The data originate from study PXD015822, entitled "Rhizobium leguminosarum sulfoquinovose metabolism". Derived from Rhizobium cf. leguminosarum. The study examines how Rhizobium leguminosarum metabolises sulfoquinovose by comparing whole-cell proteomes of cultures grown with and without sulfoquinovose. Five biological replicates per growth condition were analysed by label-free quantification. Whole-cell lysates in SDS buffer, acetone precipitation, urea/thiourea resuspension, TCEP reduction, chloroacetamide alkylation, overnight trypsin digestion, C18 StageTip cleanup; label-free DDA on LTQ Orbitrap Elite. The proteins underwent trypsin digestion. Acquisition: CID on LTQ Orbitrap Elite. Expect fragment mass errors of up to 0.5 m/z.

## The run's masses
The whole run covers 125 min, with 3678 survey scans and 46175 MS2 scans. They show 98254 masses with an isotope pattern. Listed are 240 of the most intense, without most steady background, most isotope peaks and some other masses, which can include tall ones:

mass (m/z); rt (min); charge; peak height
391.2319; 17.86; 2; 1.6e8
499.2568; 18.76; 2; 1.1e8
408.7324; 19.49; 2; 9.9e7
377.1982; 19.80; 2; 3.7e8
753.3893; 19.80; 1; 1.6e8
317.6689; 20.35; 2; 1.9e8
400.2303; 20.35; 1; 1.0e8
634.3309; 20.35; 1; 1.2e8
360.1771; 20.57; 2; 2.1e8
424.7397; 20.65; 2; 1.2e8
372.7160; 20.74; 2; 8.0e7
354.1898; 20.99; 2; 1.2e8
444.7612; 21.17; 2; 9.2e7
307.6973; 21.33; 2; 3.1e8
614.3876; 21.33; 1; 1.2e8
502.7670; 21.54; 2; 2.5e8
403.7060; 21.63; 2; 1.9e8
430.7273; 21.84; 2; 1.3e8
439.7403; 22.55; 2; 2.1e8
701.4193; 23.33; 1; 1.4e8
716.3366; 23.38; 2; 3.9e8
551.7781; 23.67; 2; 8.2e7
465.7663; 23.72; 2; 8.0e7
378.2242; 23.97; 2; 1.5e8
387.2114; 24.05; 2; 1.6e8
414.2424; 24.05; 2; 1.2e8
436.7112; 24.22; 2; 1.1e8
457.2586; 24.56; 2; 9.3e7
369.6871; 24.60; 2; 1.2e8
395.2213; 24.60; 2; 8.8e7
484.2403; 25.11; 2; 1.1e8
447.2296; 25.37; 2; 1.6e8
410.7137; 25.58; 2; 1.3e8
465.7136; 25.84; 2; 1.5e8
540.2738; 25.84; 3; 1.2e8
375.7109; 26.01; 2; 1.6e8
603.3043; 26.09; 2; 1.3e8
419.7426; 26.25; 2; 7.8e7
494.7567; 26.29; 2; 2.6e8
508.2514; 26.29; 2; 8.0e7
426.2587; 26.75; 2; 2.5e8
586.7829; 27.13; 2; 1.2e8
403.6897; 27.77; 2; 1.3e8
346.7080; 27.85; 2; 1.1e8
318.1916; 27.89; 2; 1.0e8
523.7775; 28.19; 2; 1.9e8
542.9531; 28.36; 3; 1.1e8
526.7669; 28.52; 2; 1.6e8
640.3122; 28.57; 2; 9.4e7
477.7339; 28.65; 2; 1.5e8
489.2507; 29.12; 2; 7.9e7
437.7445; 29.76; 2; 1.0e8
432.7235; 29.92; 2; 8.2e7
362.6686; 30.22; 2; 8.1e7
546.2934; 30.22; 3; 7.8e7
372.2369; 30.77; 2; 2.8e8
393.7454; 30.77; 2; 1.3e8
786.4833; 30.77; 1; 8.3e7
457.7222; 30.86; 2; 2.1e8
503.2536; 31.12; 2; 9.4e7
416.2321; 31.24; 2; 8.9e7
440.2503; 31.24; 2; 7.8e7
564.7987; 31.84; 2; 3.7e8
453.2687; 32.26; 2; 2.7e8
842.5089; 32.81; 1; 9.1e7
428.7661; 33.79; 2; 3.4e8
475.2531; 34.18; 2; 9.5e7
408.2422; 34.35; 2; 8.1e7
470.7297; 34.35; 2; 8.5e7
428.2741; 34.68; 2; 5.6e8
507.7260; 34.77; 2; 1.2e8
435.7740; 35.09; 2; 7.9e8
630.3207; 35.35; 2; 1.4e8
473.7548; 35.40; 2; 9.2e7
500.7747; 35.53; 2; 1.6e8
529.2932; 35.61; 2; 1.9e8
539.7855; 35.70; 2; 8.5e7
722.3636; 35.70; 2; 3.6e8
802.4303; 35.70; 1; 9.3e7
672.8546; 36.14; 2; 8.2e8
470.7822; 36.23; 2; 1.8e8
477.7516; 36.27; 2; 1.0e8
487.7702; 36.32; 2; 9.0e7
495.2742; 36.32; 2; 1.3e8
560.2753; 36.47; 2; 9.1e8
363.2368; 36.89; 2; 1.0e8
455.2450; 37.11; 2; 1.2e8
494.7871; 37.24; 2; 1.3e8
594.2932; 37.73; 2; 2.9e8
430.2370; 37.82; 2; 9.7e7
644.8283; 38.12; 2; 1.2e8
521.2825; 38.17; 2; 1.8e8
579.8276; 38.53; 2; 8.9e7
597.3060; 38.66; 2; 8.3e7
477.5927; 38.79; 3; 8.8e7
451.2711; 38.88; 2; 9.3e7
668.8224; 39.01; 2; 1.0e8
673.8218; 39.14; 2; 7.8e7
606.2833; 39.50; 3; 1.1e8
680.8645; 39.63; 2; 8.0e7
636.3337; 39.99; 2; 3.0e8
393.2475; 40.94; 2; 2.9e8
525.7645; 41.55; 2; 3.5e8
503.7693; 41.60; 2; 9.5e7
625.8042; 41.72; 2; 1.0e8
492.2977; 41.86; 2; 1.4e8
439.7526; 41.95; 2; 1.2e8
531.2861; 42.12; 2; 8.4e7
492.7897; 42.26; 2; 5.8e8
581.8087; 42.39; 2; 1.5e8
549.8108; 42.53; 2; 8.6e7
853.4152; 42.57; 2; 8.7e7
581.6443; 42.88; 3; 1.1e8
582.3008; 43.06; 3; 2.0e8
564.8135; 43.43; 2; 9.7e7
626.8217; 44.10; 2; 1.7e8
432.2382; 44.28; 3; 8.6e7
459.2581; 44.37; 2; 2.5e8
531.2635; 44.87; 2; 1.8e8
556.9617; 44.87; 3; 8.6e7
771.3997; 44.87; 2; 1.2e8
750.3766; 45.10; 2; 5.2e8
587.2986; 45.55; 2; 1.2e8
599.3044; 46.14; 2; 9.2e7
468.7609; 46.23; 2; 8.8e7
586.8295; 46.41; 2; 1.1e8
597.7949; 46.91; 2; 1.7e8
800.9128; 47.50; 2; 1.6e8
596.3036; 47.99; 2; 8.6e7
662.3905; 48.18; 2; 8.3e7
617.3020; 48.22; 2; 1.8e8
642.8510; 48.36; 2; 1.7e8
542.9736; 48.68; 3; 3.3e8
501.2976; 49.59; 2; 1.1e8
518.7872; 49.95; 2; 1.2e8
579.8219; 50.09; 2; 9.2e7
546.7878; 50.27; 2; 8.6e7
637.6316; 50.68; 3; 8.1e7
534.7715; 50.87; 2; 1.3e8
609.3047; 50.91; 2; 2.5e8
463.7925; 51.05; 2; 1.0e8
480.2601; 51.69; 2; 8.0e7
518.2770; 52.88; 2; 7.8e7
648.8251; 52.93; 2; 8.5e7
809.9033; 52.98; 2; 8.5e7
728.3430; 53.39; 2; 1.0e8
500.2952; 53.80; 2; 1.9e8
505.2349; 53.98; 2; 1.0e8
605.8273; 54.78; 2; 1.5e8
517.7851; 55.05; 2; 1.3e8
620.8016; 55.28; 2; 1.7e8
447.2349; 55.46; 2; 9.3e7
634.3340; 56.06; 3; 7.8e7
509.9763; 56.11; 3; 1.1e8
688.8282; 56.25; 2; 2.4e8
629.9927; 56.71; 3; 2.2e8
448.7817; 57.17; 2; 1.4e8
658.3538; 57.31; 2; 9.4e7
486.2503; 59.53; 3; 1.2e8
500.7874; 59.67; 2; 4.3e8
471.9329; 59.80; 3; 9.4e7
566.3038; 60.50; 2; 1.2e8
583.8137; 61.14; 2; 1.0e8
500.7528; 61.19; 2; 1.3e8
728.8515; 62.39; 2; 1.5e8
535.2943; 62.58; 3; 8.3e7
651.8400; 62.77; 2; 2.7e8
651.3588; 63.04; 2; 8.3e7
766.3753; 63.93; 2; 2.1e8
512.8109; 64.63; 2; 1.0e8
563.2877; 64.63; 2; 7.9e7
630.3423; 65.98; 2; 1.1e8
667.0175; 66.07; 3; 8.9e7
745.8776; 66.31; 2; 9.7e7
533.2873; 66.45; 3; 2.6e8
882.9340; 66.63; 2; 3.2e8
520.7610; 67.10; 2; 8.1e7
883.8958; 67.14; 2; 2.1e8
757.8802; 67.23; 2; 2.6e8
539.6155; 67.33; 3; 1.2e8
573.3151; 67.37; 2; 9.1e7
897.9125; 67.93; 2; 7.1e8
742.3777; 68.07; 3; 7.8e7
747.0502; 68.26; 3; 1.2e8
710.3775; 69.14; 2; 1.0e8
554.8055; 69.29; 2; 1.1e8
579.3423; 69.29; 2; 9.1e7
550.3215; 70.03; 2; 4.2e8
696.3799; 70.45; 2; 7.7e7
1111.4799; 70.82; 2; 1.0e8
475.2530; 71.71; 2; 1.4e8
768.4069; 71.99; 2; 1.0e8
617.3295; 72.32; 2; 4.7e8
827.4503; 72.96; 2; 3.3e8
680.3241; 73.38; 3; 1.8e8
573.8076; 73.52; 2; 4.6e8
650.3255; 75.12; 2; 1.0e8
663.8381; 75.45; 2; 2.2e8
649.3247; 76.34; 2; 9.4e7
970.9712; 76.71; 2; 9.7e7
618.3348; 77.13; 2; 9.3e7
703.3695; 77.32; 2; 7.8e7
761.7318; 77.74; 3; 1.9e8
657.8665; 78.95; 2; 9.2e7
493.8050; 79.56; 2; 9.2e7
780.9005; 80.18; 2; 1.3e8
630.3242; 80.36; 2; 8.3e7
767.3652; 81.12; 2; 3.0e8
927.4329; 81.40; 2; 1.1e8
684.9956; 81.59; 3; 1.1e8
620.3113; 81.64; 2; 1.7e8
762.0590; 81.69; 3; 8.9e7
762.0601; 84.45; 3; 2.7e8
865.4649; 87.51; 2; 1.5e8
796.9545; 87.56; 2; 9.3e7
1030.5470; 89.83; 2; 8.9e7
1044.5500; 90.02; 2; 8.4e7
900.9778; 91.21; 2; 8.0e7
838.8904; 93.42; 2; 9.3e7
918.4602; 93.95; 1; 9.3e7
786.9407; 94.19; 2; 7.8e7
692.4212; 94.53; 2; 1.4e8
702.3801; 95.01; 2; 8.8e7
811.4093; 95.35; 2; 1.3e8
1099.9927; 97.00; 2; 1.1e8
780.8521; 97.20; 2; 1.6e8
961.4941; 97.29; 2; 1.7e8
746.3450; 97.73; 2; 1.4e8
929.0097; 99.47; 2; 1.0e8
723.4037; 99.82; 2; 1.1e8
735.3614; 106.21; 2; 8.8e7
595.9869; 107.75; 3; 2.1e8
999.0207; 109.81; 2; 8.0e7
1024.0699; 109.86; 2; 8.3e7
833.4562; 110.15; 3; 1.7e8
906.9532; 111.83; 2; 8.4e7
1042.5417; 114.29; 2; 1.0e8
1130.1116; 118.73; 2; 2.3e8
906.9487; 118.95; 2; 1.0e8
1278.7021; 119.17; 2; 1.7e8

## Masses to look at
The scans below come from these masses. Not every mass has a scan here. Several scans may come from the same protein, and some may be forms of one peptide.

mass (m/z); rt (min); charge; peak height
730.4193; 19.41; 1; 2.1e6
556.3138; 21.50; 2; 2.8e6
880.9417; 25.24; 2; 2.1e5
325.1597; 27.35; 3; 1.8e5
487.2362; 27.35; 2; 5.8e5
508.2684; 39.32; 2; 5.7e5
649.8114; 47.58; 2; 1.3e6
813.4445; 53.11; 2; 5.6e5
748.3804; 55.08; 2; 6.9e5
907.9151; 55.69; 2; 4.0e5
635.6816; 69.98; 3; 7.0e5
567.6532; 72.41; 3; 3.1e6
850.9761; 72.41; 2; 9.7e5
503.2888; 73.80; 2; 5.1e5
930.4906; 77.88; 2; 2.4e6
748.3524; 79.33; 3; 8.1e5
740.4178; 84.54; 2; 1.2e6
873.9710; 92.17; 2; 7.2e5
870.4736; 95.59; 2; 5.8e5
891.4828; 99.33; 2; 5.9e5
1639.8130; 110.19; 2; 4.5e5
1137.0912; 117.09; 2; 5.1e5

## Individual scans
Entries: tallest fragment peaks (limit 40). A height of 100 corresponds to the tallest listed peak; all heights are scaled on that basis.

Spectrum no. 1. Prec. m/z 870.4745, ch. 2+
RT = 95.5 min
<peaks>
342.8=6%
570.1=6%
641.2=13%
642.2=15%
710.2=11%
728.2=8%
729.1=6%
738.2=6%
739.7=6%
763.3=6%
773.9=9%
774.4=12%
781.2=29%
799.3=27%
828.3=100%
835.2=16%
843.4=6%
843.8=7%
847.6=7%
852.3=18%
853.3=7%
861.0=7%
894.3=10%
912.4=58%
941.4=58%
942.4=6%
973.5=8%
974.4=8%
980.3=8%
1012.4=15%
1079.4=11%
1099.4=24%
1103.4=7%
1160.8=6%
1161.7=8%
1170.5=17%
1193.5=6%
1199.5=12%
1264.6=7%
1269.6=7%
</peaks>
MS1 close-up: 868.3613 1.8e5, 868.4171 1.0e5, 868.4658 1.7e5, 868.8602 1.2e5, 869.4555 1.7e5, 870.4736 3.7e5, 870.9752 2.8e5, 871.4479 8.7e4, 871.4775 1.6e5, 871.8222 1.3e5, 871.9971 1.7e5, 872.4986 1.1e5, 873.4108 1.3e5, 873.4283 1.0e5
Candidates:
* SAQIAVASAIPALADWR, 99%
Fragment annotation:
828.3: y7
941.4: y8
1012.4: y9
1099.4: y10
1170.5: y11
1269.6: y12
570.1: b6
641.2: b7
728.2: b8
799.3: b9
912.4: b10
1193.5: b13
1264.6: b14
642.2: y5-H2O
710.2: b8-H2O
781.2: b9-H2O
894.3: b10-H2O
942.4: y8 iso1

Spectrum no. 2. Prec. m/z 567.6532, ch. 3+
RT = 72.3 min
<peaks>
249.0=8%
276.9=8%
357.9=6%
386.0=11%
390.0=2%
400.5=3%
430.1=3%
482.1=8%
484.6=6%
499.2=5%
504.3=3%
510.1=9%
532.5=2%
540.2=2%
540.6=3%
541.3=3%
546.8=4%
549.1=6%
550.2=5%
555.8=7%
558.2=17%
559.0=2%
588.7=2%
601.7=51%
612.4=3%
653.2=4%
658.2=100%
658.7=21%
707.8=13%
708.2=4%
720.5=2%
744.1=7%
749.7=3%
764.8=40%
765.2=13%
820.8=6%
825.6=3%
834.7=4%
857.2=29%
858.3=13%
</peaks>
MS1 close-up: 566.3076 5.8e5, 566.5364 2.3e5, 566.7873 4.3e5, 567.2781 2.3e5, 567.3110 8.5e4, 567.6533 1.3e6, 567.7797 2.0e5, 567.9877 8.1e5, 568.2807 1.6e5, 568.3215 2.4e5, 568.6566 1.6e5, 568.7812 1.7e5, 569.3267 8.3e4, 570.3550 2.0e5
Candidates:
* ATNVLSFPAFPVRPGK, 99%
Fragment annotation:
653.2: y6
484.6: y9^2+
558.2: y10^2+
601.7: y11^2+
658.2: y12^2+
707.8: y13^2+
764.8: y14^2+
510.1: y14^3+
386.0: b4
499.2: b5
482.1: b5-NH3

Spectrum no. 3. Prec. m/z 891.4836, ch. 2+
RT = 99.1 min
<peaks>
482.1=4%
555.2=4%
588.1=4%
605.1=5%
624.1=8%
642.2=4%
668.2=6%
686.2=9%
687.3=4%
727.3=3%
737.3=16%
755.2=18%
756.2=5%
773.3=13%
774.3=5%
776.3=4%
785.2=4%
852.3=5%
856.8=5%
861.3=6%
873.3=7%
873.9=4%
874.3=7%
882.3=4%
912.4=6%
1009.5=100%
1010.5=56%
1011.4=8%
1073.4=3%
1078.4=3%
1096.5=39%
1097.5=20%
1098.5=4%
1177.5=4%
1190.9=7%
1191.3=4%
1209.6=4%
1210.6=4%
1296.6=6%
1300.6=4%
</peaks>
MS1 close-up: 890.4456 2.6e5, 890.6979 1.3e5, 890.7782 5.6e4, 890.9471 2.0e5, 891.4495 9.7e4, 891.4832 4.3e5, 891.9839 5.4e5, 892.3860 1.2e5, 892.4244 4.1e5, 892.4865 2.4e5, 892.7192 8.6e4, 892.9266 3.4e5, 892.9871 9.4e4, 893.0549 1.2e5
Candidates:
* VLSGESLSPPPLWLMR, 90%
Fragment annotation:
605.1: y4
912.4: y7
1009.5: y8
1096.5: y9
1209.6: y10
1296.6: y11
686.2: b7
773.3: b8
1177.5: b12
588.1: y4-NH3
555.2: b6-H2O
668.2: b7-H2O
755.2: b8-H2O
852.3: b9-H2O
687.3: b7 iso1
756.2: b8-H2O iso1
774.3: b8 iso1
1010.5: y8 iso1
1097.5: y9 iso1
1210.6: y10 iso1

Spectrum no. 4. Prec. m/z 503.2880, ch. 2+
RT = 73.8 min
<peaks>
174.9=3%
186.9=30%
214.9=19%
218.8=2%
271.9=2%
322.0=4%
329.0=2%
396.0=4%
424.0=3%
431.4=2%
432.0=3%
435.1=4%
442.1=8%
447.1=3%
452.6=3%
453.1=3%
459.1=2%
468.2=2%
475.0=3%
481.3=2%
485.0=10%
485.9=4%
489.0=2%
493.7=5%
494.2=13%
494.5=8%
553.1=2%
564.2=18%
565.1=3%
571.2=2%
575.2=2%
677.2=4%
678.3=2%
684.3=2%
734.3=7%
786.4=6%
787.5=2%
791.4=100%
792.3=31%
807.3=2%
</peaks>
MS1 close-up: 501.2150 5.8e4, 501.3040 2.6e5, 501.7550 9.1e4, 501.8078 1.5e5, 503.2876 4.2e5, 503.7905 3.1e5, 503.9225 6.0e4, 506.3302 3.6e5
Candidates:
* TLGGLELFR, 99%
Fragment annotation:
174.9: y1
322.0: y2
435.1: y3
564.2: y4
677.2: y5
734.3: y6
791.4: y7
396.0: y7^2+
452.6: y8^2+
214.9: b2
271.9: b3
329.0: b4
442.1: b5
571.2: b6
684.3: b7
424.0: b5-H2O
553.1: b6-H2O
186.9: a2
494.2: precursor-H2O^2+
565.1: y4 iso1
678.3: y5 iso1
792.3: y7 iso1

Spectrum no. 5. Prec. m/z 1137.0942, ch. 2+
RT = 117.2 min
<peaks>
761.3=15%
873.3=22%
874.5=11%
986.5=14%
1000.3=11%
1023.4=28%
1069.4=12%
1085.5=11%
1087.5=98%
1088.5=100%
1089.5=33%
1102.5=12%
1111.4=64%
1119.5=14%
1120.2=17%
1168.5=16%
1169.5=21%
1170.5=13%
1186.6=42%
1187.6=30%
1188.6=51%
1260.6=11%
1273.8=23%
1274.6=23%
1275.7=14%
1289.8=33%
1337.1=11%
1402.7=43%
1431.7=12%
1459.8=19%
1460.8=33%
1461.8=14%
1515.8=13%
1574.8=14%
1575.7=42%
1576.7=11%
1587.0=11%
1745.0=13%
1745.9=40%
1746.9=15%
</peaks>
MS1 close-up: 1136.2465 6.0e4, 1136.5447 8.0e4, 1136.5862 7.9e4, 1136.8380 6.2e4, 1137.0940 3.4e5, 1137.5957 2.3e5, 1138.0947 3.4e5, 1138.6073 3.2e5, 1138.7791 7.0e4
Candidates:
* TGADAIGLDWSVPLAFAAELQK, 90%
Fragment annotation:
1186.6: y11
1273.8: y12
1459.8: y13
1574.8: y14
1745.0: y16
873.3: y16^2+
1000.3: b10
1069.4: b11-H2O
1168.5: b12-H2O
1087.5: y10 or b11
1169.5: y11-NH3 or b12-NH3
1187.6: y11 iso1

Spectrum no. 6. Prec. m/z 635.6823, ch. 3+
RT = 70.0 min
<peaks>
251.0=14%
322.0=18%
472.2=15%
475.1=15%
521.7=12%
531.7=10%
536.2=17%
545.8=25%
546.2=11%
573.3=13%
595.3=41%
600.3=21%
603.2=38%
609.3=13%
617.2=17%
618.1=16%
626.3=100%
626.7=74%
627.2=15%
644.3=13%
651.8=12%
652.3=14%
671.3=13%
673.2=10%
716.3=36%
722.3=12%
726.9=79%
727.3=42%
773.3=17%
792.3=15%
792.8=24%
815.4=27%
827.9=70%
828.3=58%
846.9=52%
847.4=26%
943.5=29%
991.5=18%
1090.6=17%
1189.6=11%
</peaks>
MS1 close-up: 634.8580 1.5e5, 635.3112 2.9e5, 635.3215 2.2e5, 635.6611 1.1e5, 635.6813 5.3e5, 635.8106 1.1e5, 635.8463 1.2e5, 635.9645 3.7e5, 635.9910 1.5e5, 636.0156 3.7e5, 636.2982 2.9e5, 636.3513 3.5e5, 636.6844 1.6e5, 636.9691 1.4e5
Candidates:
* VIAWLSHSPVVLQNADR, 99%
Fragment annotation:
475.1: y4
603.2: y5
716.3: y6
815.4: y7
846.9: y15^2+
991.5: b9
1090.6: b10
545.8: b10^2+
1189.6: b11
595.3: b11^2+
651.8: b12^2+
773.3: b14^2+
609.3: y11-H2O^2+

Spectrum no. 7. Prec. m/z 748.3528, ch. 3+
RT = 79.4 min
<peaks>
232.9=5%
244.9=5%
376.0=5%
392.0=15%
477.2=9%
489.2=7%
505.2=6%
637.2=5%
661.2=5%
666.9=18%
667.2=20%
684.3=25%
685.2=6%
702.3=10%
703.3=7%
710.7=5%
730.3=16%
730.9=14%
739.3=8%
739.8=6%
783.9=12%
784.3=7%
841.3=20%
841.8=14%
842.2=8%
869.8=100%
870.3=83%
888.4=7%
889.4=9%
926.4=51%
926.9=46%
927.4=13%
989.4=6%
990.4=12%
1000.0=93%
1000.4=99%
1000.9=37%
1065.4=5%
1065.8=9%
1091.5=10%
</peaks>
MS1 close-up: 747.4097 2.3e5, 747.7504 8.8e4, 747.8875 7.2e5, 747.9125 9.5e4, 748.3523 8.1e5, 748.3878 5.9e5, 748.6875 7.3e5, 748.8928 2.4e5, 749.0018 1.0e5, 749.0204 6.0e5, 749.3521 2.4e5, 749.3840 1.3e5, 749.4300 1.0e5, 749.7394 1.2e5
Candidates:
* IMFIGN(+0.98)GGSAAIASHMATDYSK, 65%
* another sequence or form, 35%
Fragment annotation:
684.3: y6
783.9: y16^2+
841.3: y17^2+
869.8: y18^2+
926.4: y19^2+
1000.4: y20^2+
1065.8: y21^2+
710.7: y21^3+
392.0: b3
505.2: b4
667.2: y20^3+ or y6-NH3
685.2: y6 iso1

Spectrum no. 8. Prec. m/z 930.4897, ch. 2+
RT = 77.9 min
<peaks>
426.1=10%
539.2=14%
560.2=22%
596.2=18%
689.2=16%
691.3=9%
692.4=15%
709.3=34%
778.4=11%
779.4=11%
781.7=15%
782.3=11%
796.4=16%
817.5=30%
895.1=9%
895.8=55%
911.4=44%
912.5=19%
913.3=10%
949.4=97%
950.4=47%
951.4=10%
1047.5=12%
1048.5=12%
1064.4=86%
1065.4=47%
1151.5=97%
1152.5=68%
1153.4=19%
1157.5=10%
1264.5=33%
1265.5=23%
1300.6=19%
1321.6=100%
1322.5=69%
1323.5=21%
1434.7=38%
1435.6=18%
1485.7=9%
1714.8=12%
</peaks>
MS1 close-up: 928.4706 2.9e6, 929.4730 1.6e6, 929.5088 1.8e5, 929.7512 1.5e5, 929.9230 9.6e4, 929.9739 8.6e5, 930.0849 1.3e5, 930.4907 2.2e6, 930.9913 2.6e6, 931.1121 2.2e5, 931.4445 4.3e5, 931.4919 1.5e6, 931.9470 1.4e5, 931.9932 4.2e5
Candidates:
* ILAQLGLSDPYEGQDLK, 99%
Fragment annotation:
560.2: y5
689.2: y6
949.4: y8
1064.4: y9
1151.5: y10
1264.5: y11
1321.6: y12
1434.7: y13
781.7: y14^2+
817.5: y15^2+
426.1: b4
539.2: b5
596.2: b6
709.3: b7
796.4: b8
911.4: b9
1300.6: b12
1485.7: b14
691.3: b7-H2O
692.4: b7-NH3
778.4: b8-H2O
912.5: b9 iso1
950.4: y8 iso1
1065.4: y9 iso1
1152.5: y10 iso1
1265.5: y11 iso1
1322.5: y12 iso1
1435.6: y13 iso1

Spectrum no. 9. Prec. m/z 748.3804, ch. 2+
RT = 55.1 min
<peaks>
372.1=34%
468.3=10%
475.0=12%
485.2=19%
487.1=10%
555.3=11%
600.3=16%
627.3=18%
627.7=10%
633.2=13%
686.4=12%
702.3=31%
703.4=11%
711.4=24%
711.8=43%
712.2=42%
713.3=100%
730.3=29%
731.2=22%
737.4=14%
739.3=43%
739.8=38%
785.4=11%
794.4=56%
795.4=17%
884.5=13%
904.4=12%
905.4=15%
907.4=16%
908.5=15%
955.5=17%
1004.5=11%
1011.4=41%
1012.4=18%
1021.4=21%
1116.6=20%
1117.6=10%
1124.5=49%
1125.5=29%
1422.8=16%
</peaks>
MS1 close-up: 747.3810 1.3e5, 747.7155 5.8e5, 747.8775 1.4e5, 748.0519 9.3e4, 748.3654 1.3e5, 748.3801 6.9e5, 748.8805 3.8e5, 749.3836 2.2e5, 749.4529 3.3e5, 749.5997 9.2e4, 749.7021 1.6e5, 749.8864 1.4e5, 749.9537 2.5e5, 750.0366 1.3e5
Candidates:
* (-17.03)-QTYVNLGHDLPQK, 99%
Fragment annotation:
372.1: y3
485.2: y4
600.3: y5
737.4: y6
794.4: y7
907.4: y8
1021.4: y9
475.0: b4
702.3: b6
1011.4: b9
1124.5: b10
468.3: y4-NH3
1004.5: y9-NH3
739.3: precursor-H2O^2+
703.4: b6 iso1
795.4: y7 iso1
1012.4: b9 iso1
1125.5: b10 iso1

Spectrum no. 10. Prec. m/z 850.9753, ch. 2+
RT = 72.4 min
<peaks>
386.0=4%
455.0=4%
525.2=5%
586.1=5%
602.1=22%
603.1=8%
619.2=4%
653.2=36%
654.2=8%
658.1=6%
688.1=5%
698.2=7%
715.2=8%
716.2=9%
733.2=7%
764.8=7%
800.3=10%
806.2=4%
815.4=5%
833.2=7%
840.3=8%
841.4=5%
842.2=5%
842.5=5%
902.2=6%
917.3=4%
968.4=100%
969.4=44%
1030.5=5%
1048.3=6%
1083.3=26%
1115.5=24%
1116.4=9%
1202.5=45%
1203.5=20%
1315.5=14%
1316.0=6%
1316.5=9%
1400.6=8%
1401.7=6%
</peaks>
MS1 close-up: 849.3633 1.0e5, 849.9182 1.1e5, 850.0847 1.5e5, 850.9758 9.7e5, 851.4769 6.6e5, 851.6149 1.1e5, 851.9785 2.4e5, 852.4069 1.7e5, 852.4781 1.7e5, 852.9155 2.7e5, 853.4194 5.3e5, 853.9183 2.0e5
Same neutral mass as scan 2, in a different charge state and at about the same time. The peaks in common include scan 2's b4, y6, y11^2+, y12^2+ and y14^2+.
Candidates:
* ATNVLSFPAFPVRPGK, 99%
Fragment annotation:
653.2: y6
800.3: y7
968.4: y9
1115.5: y10
1202.5: y11
602.1: y11^2+
1315.5: y12
658.1: y12^2+
764.8: y14^2+
815.4: y15^2+
386.0: b4
586.1: b6
733.2: b7
1048.3: b10
1400.6: b13
715.2: b7-H2O
716.2: b7-NH3
1030.5: b10-H2O
654.2: y6 iso1
969.4: y9 iso1
1116.4: y10 iso1
1203.5: y11 iso1
1401.7: b13 iso1

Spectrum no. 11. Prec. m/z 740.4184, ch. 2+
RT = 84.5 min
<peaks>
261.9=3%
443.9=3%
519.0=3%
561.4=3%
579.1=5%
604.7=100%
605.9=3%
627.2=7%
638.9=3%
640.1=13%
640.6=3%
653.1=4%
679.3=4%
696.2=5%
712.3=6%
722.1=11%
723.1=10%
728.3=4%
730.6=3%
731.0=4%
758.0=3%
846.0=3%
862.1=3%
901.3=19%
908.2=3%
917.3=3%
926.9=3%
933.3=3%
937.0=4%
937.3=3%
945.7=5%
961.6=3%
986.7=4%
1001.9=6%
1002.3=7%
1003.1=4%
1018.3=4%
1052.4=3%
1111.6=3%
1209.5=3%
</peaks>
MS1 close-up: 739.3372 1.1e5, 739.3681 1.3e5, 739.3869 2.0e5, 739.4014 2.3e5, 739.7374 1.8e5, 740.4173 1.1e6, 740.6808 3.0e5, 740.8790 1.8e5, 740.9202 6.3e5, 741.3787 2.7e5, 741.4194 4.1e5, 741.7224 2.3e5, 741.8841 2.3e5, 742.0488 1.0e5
Candidates:
* LSAPPIPSVVAWSR, 99%
Fragment annotation:
261.9: y2
519.0: y4
901.3: y8
1111.6: y10
604.7: y11^2+
640.1: y12^2+
579.1: b6
961.6: b10
561.4: b6-H2O

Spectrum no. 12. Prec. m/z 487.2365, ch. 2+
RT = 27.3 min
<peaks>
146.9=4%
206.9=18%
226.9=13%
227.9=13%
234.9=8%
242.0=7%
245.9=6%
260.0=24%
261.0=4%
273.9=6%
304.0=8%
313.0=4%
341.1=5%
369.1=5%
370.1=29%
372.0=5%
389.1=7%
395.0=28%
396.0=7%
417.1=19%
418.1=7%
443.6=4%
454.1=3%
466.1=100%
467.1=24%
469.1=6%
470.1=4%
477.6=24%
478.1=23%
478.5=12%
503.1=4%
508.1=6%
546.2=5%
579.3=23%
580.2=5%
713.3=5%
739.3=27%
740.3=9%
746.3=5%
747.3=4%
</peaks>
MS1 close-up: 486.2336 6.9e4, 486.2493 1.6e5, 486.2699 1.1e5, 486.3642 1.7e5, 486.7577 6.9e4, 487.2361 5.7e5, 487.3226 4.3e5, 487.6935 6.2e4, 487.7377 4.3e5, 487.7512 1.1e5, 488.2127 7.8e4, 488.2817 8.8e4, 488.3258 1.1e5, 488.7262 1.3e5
Candidates:
* SFC(+57.02)IPGHR, 99%
Fragment annotation:
369.1: y3
466.1: y4
579.3: y5
739.3: y6
370.1: y6^2+
443.6: y7^2+
234.9: b2
395.0: b3
508.1: b4
206.9: a2
478.1: precursor-H2O^2+
396.0: b3 iso1
467.1: y4 iso1
580.2: y5 iso1
740.3: y6 iso1

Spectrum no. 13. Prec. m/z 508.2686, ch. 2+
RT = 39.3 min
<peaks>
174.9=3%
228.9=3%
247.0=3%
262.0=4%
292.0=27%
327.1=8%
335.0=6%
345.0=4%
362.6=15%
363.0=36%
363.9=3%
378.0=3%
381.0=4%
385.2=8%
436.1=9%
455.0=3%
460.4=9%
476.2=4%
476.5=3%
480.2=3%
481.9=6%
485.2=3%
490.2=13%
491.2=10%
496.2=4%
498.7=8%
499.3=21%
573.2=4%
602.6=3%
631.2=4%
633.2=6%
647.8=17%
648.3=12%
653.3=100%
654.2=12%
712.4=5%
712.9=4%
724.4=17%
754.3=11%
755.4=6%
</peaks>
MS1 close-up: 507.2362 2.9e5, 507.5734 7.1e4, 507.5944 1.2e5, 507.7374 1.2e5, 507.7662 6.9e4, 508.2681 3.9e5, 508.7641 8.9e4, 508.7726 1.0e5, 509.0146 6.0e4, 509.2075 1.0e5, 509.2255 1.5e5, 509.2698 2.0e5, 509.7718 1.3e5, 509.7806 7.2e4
Candidates:
* SGFAPGNPLR, 99%
Fragment annotation:
174.9: y1
385.2: y3
653.3: y6
724.4: y7
362.6: y7^2+
436.1: y8^2+
292.0: b3
363.0: b4
631.2: b7
345.0: b4-H2O
335.0: a4
363.9: b4 iso1
654.2: y6 iso1

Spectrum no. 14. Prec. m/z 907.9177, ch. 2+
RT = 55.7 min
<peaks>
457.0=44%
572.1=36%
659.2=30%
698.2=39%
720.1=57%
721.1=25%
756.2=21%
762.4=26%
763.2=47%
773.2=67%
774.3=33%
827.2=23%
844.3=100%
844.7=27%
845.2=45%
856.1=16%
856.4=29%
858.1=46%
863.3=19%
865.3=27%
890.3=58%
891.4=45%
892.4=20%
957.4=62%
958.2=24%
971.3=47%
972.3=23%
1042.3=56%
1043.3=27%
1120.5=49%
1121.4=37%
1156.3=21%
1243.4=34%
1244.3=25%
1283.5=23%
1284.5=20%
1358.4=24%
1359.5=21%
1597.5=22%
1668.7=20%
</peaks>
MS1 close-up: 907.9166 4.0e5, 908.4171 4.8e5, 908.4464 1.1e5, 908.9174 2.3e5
Candidates: no confident match

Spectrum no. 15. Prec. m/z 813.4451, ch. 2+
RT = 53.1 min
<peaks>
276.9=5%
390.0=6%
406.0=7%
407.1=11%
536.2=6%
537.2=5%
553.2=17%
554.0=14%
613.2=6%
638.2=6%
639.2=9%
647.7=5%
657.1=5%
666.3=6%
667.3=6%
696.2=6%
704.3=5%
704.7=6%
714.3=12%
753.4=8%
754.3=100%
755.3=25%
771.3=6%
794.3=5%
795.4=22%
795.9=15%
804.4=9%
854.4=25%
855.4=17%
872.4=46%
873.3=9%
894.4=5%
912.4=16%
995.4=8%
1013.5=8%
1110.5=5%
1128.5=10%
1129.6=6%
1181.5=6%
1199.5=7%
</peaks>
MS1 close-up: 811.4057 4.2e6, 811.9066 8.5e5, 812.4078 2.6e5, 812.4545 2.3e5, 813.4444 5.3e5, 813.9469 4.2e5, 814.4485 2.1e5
Candidates:
* TVIIADTGTPPSGGALR, 90%
Fragment annotation:
754.3: y8
855.4: y9
912.4: y10
1013.5: y11
1128.5: y12
1199.5: y13
613.2: b6
714.3: b7
771.3: b8
872.4: b9
639.2: y7-H2O
894.4: y10-H2O
995.4: y11-H2O
1110.5: y12-H2O
1181.5: y13-H2O
704.3: y15-H2O^2+
696.2: b7-H2O
753.4: b8-H2O
854.4: b9-H2O
804.4: precursor-H2O^2+
755.3: y8 iso1
873.3: b9 iso1
1129.6: y12 iso1

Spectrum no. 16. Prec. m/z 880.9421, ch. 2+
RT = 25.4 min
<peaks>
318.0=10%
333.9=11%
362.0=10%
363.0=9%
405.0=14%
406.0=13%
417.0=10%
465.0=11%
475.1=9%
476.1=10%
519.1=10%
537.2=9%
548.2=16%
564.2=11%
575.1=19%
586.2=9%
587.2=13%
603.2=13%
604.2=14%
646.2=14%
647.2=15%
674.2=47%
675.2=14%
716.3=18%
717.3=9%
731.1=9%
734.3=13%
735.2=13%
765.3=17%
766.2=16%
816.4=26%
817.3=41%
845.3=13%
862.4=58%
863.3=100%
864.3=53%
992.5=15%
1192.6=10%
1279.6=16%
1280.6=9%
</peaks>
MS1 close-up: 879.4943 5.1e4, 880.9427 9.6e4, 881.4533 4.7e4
Candidates:
* TTAAHSTVILNDTSSSR, 90%
Fragment annotation:
537.2: y5
992.5: y9
1192.6: y11
1279.6: y12
862.4: y8-NH3
1280.6: y12 iso1

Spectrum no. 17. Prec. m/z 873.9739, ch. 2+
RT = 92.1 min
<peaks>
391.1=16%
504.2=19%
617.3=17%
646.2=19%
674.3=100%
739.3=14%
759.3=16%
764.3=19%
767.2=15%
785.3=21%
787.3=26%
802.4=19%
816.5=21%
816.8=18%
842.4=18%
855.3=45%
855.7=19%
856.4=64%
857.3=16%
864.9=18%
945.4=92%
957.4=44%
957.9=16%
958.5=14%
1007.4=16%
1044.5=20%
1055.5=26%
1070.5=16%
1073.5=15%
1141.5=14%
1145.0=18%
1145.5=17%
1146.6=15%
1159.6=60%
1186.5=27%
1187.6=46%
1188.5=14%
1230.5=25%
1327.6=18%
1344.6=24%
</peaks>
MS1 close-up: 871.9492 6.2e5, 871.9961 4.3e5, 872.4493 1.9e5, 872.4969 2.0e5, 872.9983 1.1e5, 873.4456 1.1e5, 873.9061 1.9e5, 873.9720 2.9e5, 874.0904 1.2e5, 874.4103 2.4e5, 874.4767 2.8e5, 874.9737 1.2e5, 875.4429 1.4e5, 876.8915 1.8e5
Candidates:
* LAFANADVASIGLLSER, 99%
Fragment annotation:
391.1: y3
504.2: y4
617.3: y5
674.3: y6
787.3: y7
945.4: y9
1044.5: y10
1159.6: y11
1230.5: y12
1344.6: y13
802.4: b8
1073.5: b11
1141.5: y11-H2O
1327.6: y13-NH3
785.3: b8-NH3
855.3: b9-H2O
856.4: b9-NH3
1055.5: b11-H2O
864.9: precursor-H2O^2+
857.3: b9-NH3 iso1

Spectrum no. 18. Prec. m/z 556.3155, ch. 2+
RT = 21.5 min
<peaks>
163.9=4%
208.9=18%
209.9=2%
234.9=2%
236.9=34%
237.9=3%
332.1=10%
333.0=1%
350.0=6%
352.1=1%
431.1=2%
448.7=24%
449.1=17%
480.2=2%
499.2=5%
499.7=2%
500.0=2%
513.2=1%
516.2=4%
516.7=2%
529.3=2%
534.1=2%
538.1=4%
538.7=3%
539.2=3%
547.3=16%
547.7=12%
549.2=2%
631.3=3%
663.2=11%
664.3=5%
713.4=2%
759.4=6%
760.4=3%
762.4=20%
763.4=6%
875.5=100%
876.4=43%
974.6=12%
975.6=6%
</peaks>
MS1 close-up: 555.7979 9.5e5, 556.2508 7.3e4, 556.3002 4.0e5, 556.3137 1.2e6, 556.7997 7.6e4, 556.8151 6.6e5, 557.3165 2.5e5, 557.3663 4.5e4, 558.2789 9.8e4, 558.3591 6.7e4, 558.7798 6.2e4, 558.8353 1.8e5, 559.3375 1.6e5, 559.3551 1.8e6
Candidates:
* HVLVNTTATR, 99%
Fragment annotation:
549.2: y5
663.2: y6
762.4: y7
875.5: y8
974.6: y9
236.9: b2
350.0: b3
449.1: b4
208.9: a2
332.1: b3-H2O or y6^2+
547.3: precursor-H2O^2+
763.4: y7 iso1
876.4: y8 iso1
975.6: y9 iso1

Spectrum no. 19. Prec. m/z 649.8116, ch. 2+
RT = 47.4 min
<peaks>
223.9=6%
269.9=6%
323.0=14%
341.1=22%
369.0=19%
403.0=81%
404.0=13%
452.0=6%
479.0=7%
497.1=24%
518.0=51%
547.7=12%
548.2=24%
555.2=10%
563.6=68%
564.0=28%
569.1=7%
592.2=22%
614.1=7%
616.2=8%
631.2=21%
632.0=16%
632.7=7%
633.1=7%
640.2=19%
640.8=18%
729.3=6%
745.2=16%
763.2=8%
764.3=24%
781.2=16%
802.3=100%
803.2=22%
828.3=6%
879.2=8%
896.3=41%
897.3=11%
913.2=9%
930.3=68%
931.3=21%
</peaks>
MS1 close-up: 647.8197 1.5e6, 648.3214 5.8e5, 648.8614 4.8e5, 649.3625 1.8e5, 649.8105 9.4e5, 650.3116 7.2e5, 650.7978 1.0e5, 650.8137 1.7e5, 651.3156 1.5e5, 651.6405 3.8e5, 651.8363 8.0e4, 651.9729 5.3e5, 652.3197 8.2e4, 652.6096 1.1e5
Candidates:
* DGPVQGNLDPMR, 99%
Fragment annotation:
403.0: y3
518.0: y4
631.2: y5
745.2: y6
802.3: y7
930.3: y8
563.6: y10^2+
592.2: y11^2+
269.9: b3
369.0: b4
497.1: b5
781.2: b8
896.3: b9
614.1: y5-NH3
913.2: y8-NH3
479.0: b5-H2O
763.2: b8-H2O
764.3: b8-NH3
879.2: b9-NH3
341.1: a4
640.8: precursor-H2O^2+
404.0: y3 iso1
803.2: y7 iso1
897.3: b9 iso1
931.3: y8 iso1

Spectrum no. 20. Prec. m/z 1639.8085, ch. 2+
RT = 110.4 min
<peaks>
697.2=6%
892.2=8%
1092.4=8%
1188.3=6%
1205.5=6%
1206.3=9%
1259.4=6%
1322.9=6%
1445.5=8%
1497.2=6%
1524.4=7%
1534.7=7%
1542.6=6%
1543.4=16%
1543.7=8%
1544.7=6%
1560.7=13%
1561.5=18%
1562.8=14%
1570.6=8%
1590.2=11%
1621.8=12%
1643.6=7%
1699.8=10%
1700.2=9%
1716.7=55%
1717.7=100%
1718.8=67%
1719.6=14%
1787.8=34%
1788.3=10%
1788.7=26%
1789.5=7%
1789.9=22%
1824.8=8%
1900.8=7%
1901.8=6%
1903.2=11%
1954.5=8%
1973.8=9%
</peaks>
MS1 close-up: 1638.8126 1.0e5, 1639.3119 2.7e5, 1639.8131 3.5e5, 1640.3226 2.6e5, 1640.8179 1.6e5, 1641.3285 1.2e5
Candidates: no reliable match

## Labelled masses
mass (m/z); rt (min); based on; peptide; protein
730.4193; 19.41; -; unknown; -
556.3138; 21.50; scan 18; HVLVNTTATR; Phosphoheptose isomerase (A0A1L3ZND7)
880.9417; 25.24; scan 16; TTAAHSTVILNDTSSSR; Heparinase (A0A154IR52)
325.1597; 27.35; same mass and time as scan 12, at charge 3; SFC(+57.02)IPGHR; aspartate transaminase (A0A154IC53)
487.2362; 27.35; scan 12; SFC(+57.02)IPGHR; aspartate transaminase (A0A154IC53)
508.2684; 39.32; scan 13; SGFAPGNPLR; Phosphoheptose isomerase (A0A1L3ZND7)
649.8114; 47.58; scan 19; DGPVQGNLDPMR; hemE
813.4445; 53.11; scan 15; TVIIADTGTPPSGGALR; Heparinase (A0A154IR52)
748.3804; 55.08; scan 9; (-17.03)-QTYVNLGHDLPQK; Heparinase (A0A154IR52)
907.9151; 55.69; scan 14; unknown; -
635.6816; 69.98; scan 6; VIAWLSHSPVVLQNADR; Heparinase (A0A154IR52)
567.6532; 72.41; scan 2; ATNVLSFPAFPVRPGK; ybeY
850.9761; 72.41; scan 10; ATNVLSFPAFPVRPGK; ybeY
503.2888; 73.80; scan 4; TLGGLELFR; Heparinase (A0A154IR52)
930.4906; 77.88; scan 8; ILAQLGLSDPYEGQDLK; ybeY
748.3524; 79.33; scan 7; IMFIGN(+0.98)GGSAAIASHMATDYSK (uncertain); Phosphoheptose isomerase (A0A1L3ZND7), if the peptide is right
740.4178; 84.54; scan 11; LSAPPIPSVVAWSR; aspartate transaminase (A0A154IC53)
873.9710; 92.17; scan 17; LAFANADVASIGLLSER; aspartate transaminase (A0A154IC53)
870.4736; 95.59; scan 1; SAQIAVASAIPALADWR; aspartate transaminase (A0A154IC53)
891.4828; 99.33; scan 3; VLSGESLSPPPLWLMR; hemE
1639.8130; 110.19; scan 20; unknown; -
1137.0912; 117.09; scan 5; TGADAIGLDWSVPLAFAAELQK; hemE

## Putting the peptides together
- Scans 1, 11, 12 and 17: 4 peptides of aspartate transaminase (A4A59_03705, A0A154IC53, Rhizobium leguminosarum). These scans cover residues 13-26, 242-249, 277-293 and 369-385 of its 387 residues.
- Scans 2, 8 and 10: 2 peptides of Endoribonuclease YbeY (ybeY, B5ZMX9, Rhizobium leguminosarum). These scans cover residues 74-89 and 152-168 of its 171 residues.
- Scans 3, 5 and 19: 3 peptides of Uroporphyrinogen decarboxylase (hemE, A0A7Y2W451, Rhizobium laguerreae). These scans cover residues 11-26 and 258-291 of its 348 residues.
- Scans 4, 6, 9, 15 and 16: 5 peptides of Heparinase (A4A59_07430, A0A154IR52, Rhizobium leguminosarum). These scans cover residues 142-158, 182-190, 250-262, 328-344 and 382-398 of its 557 residues.
- Scans 13 and 18: 2 peptides of Phosphoheptose isomerase (BMW22_37450, A0A1L3ZND7, Rhizobium leguminosarum). These scans cover residues 27-36 and 158-167 of its 208 residues. Scan 7 may belong here too.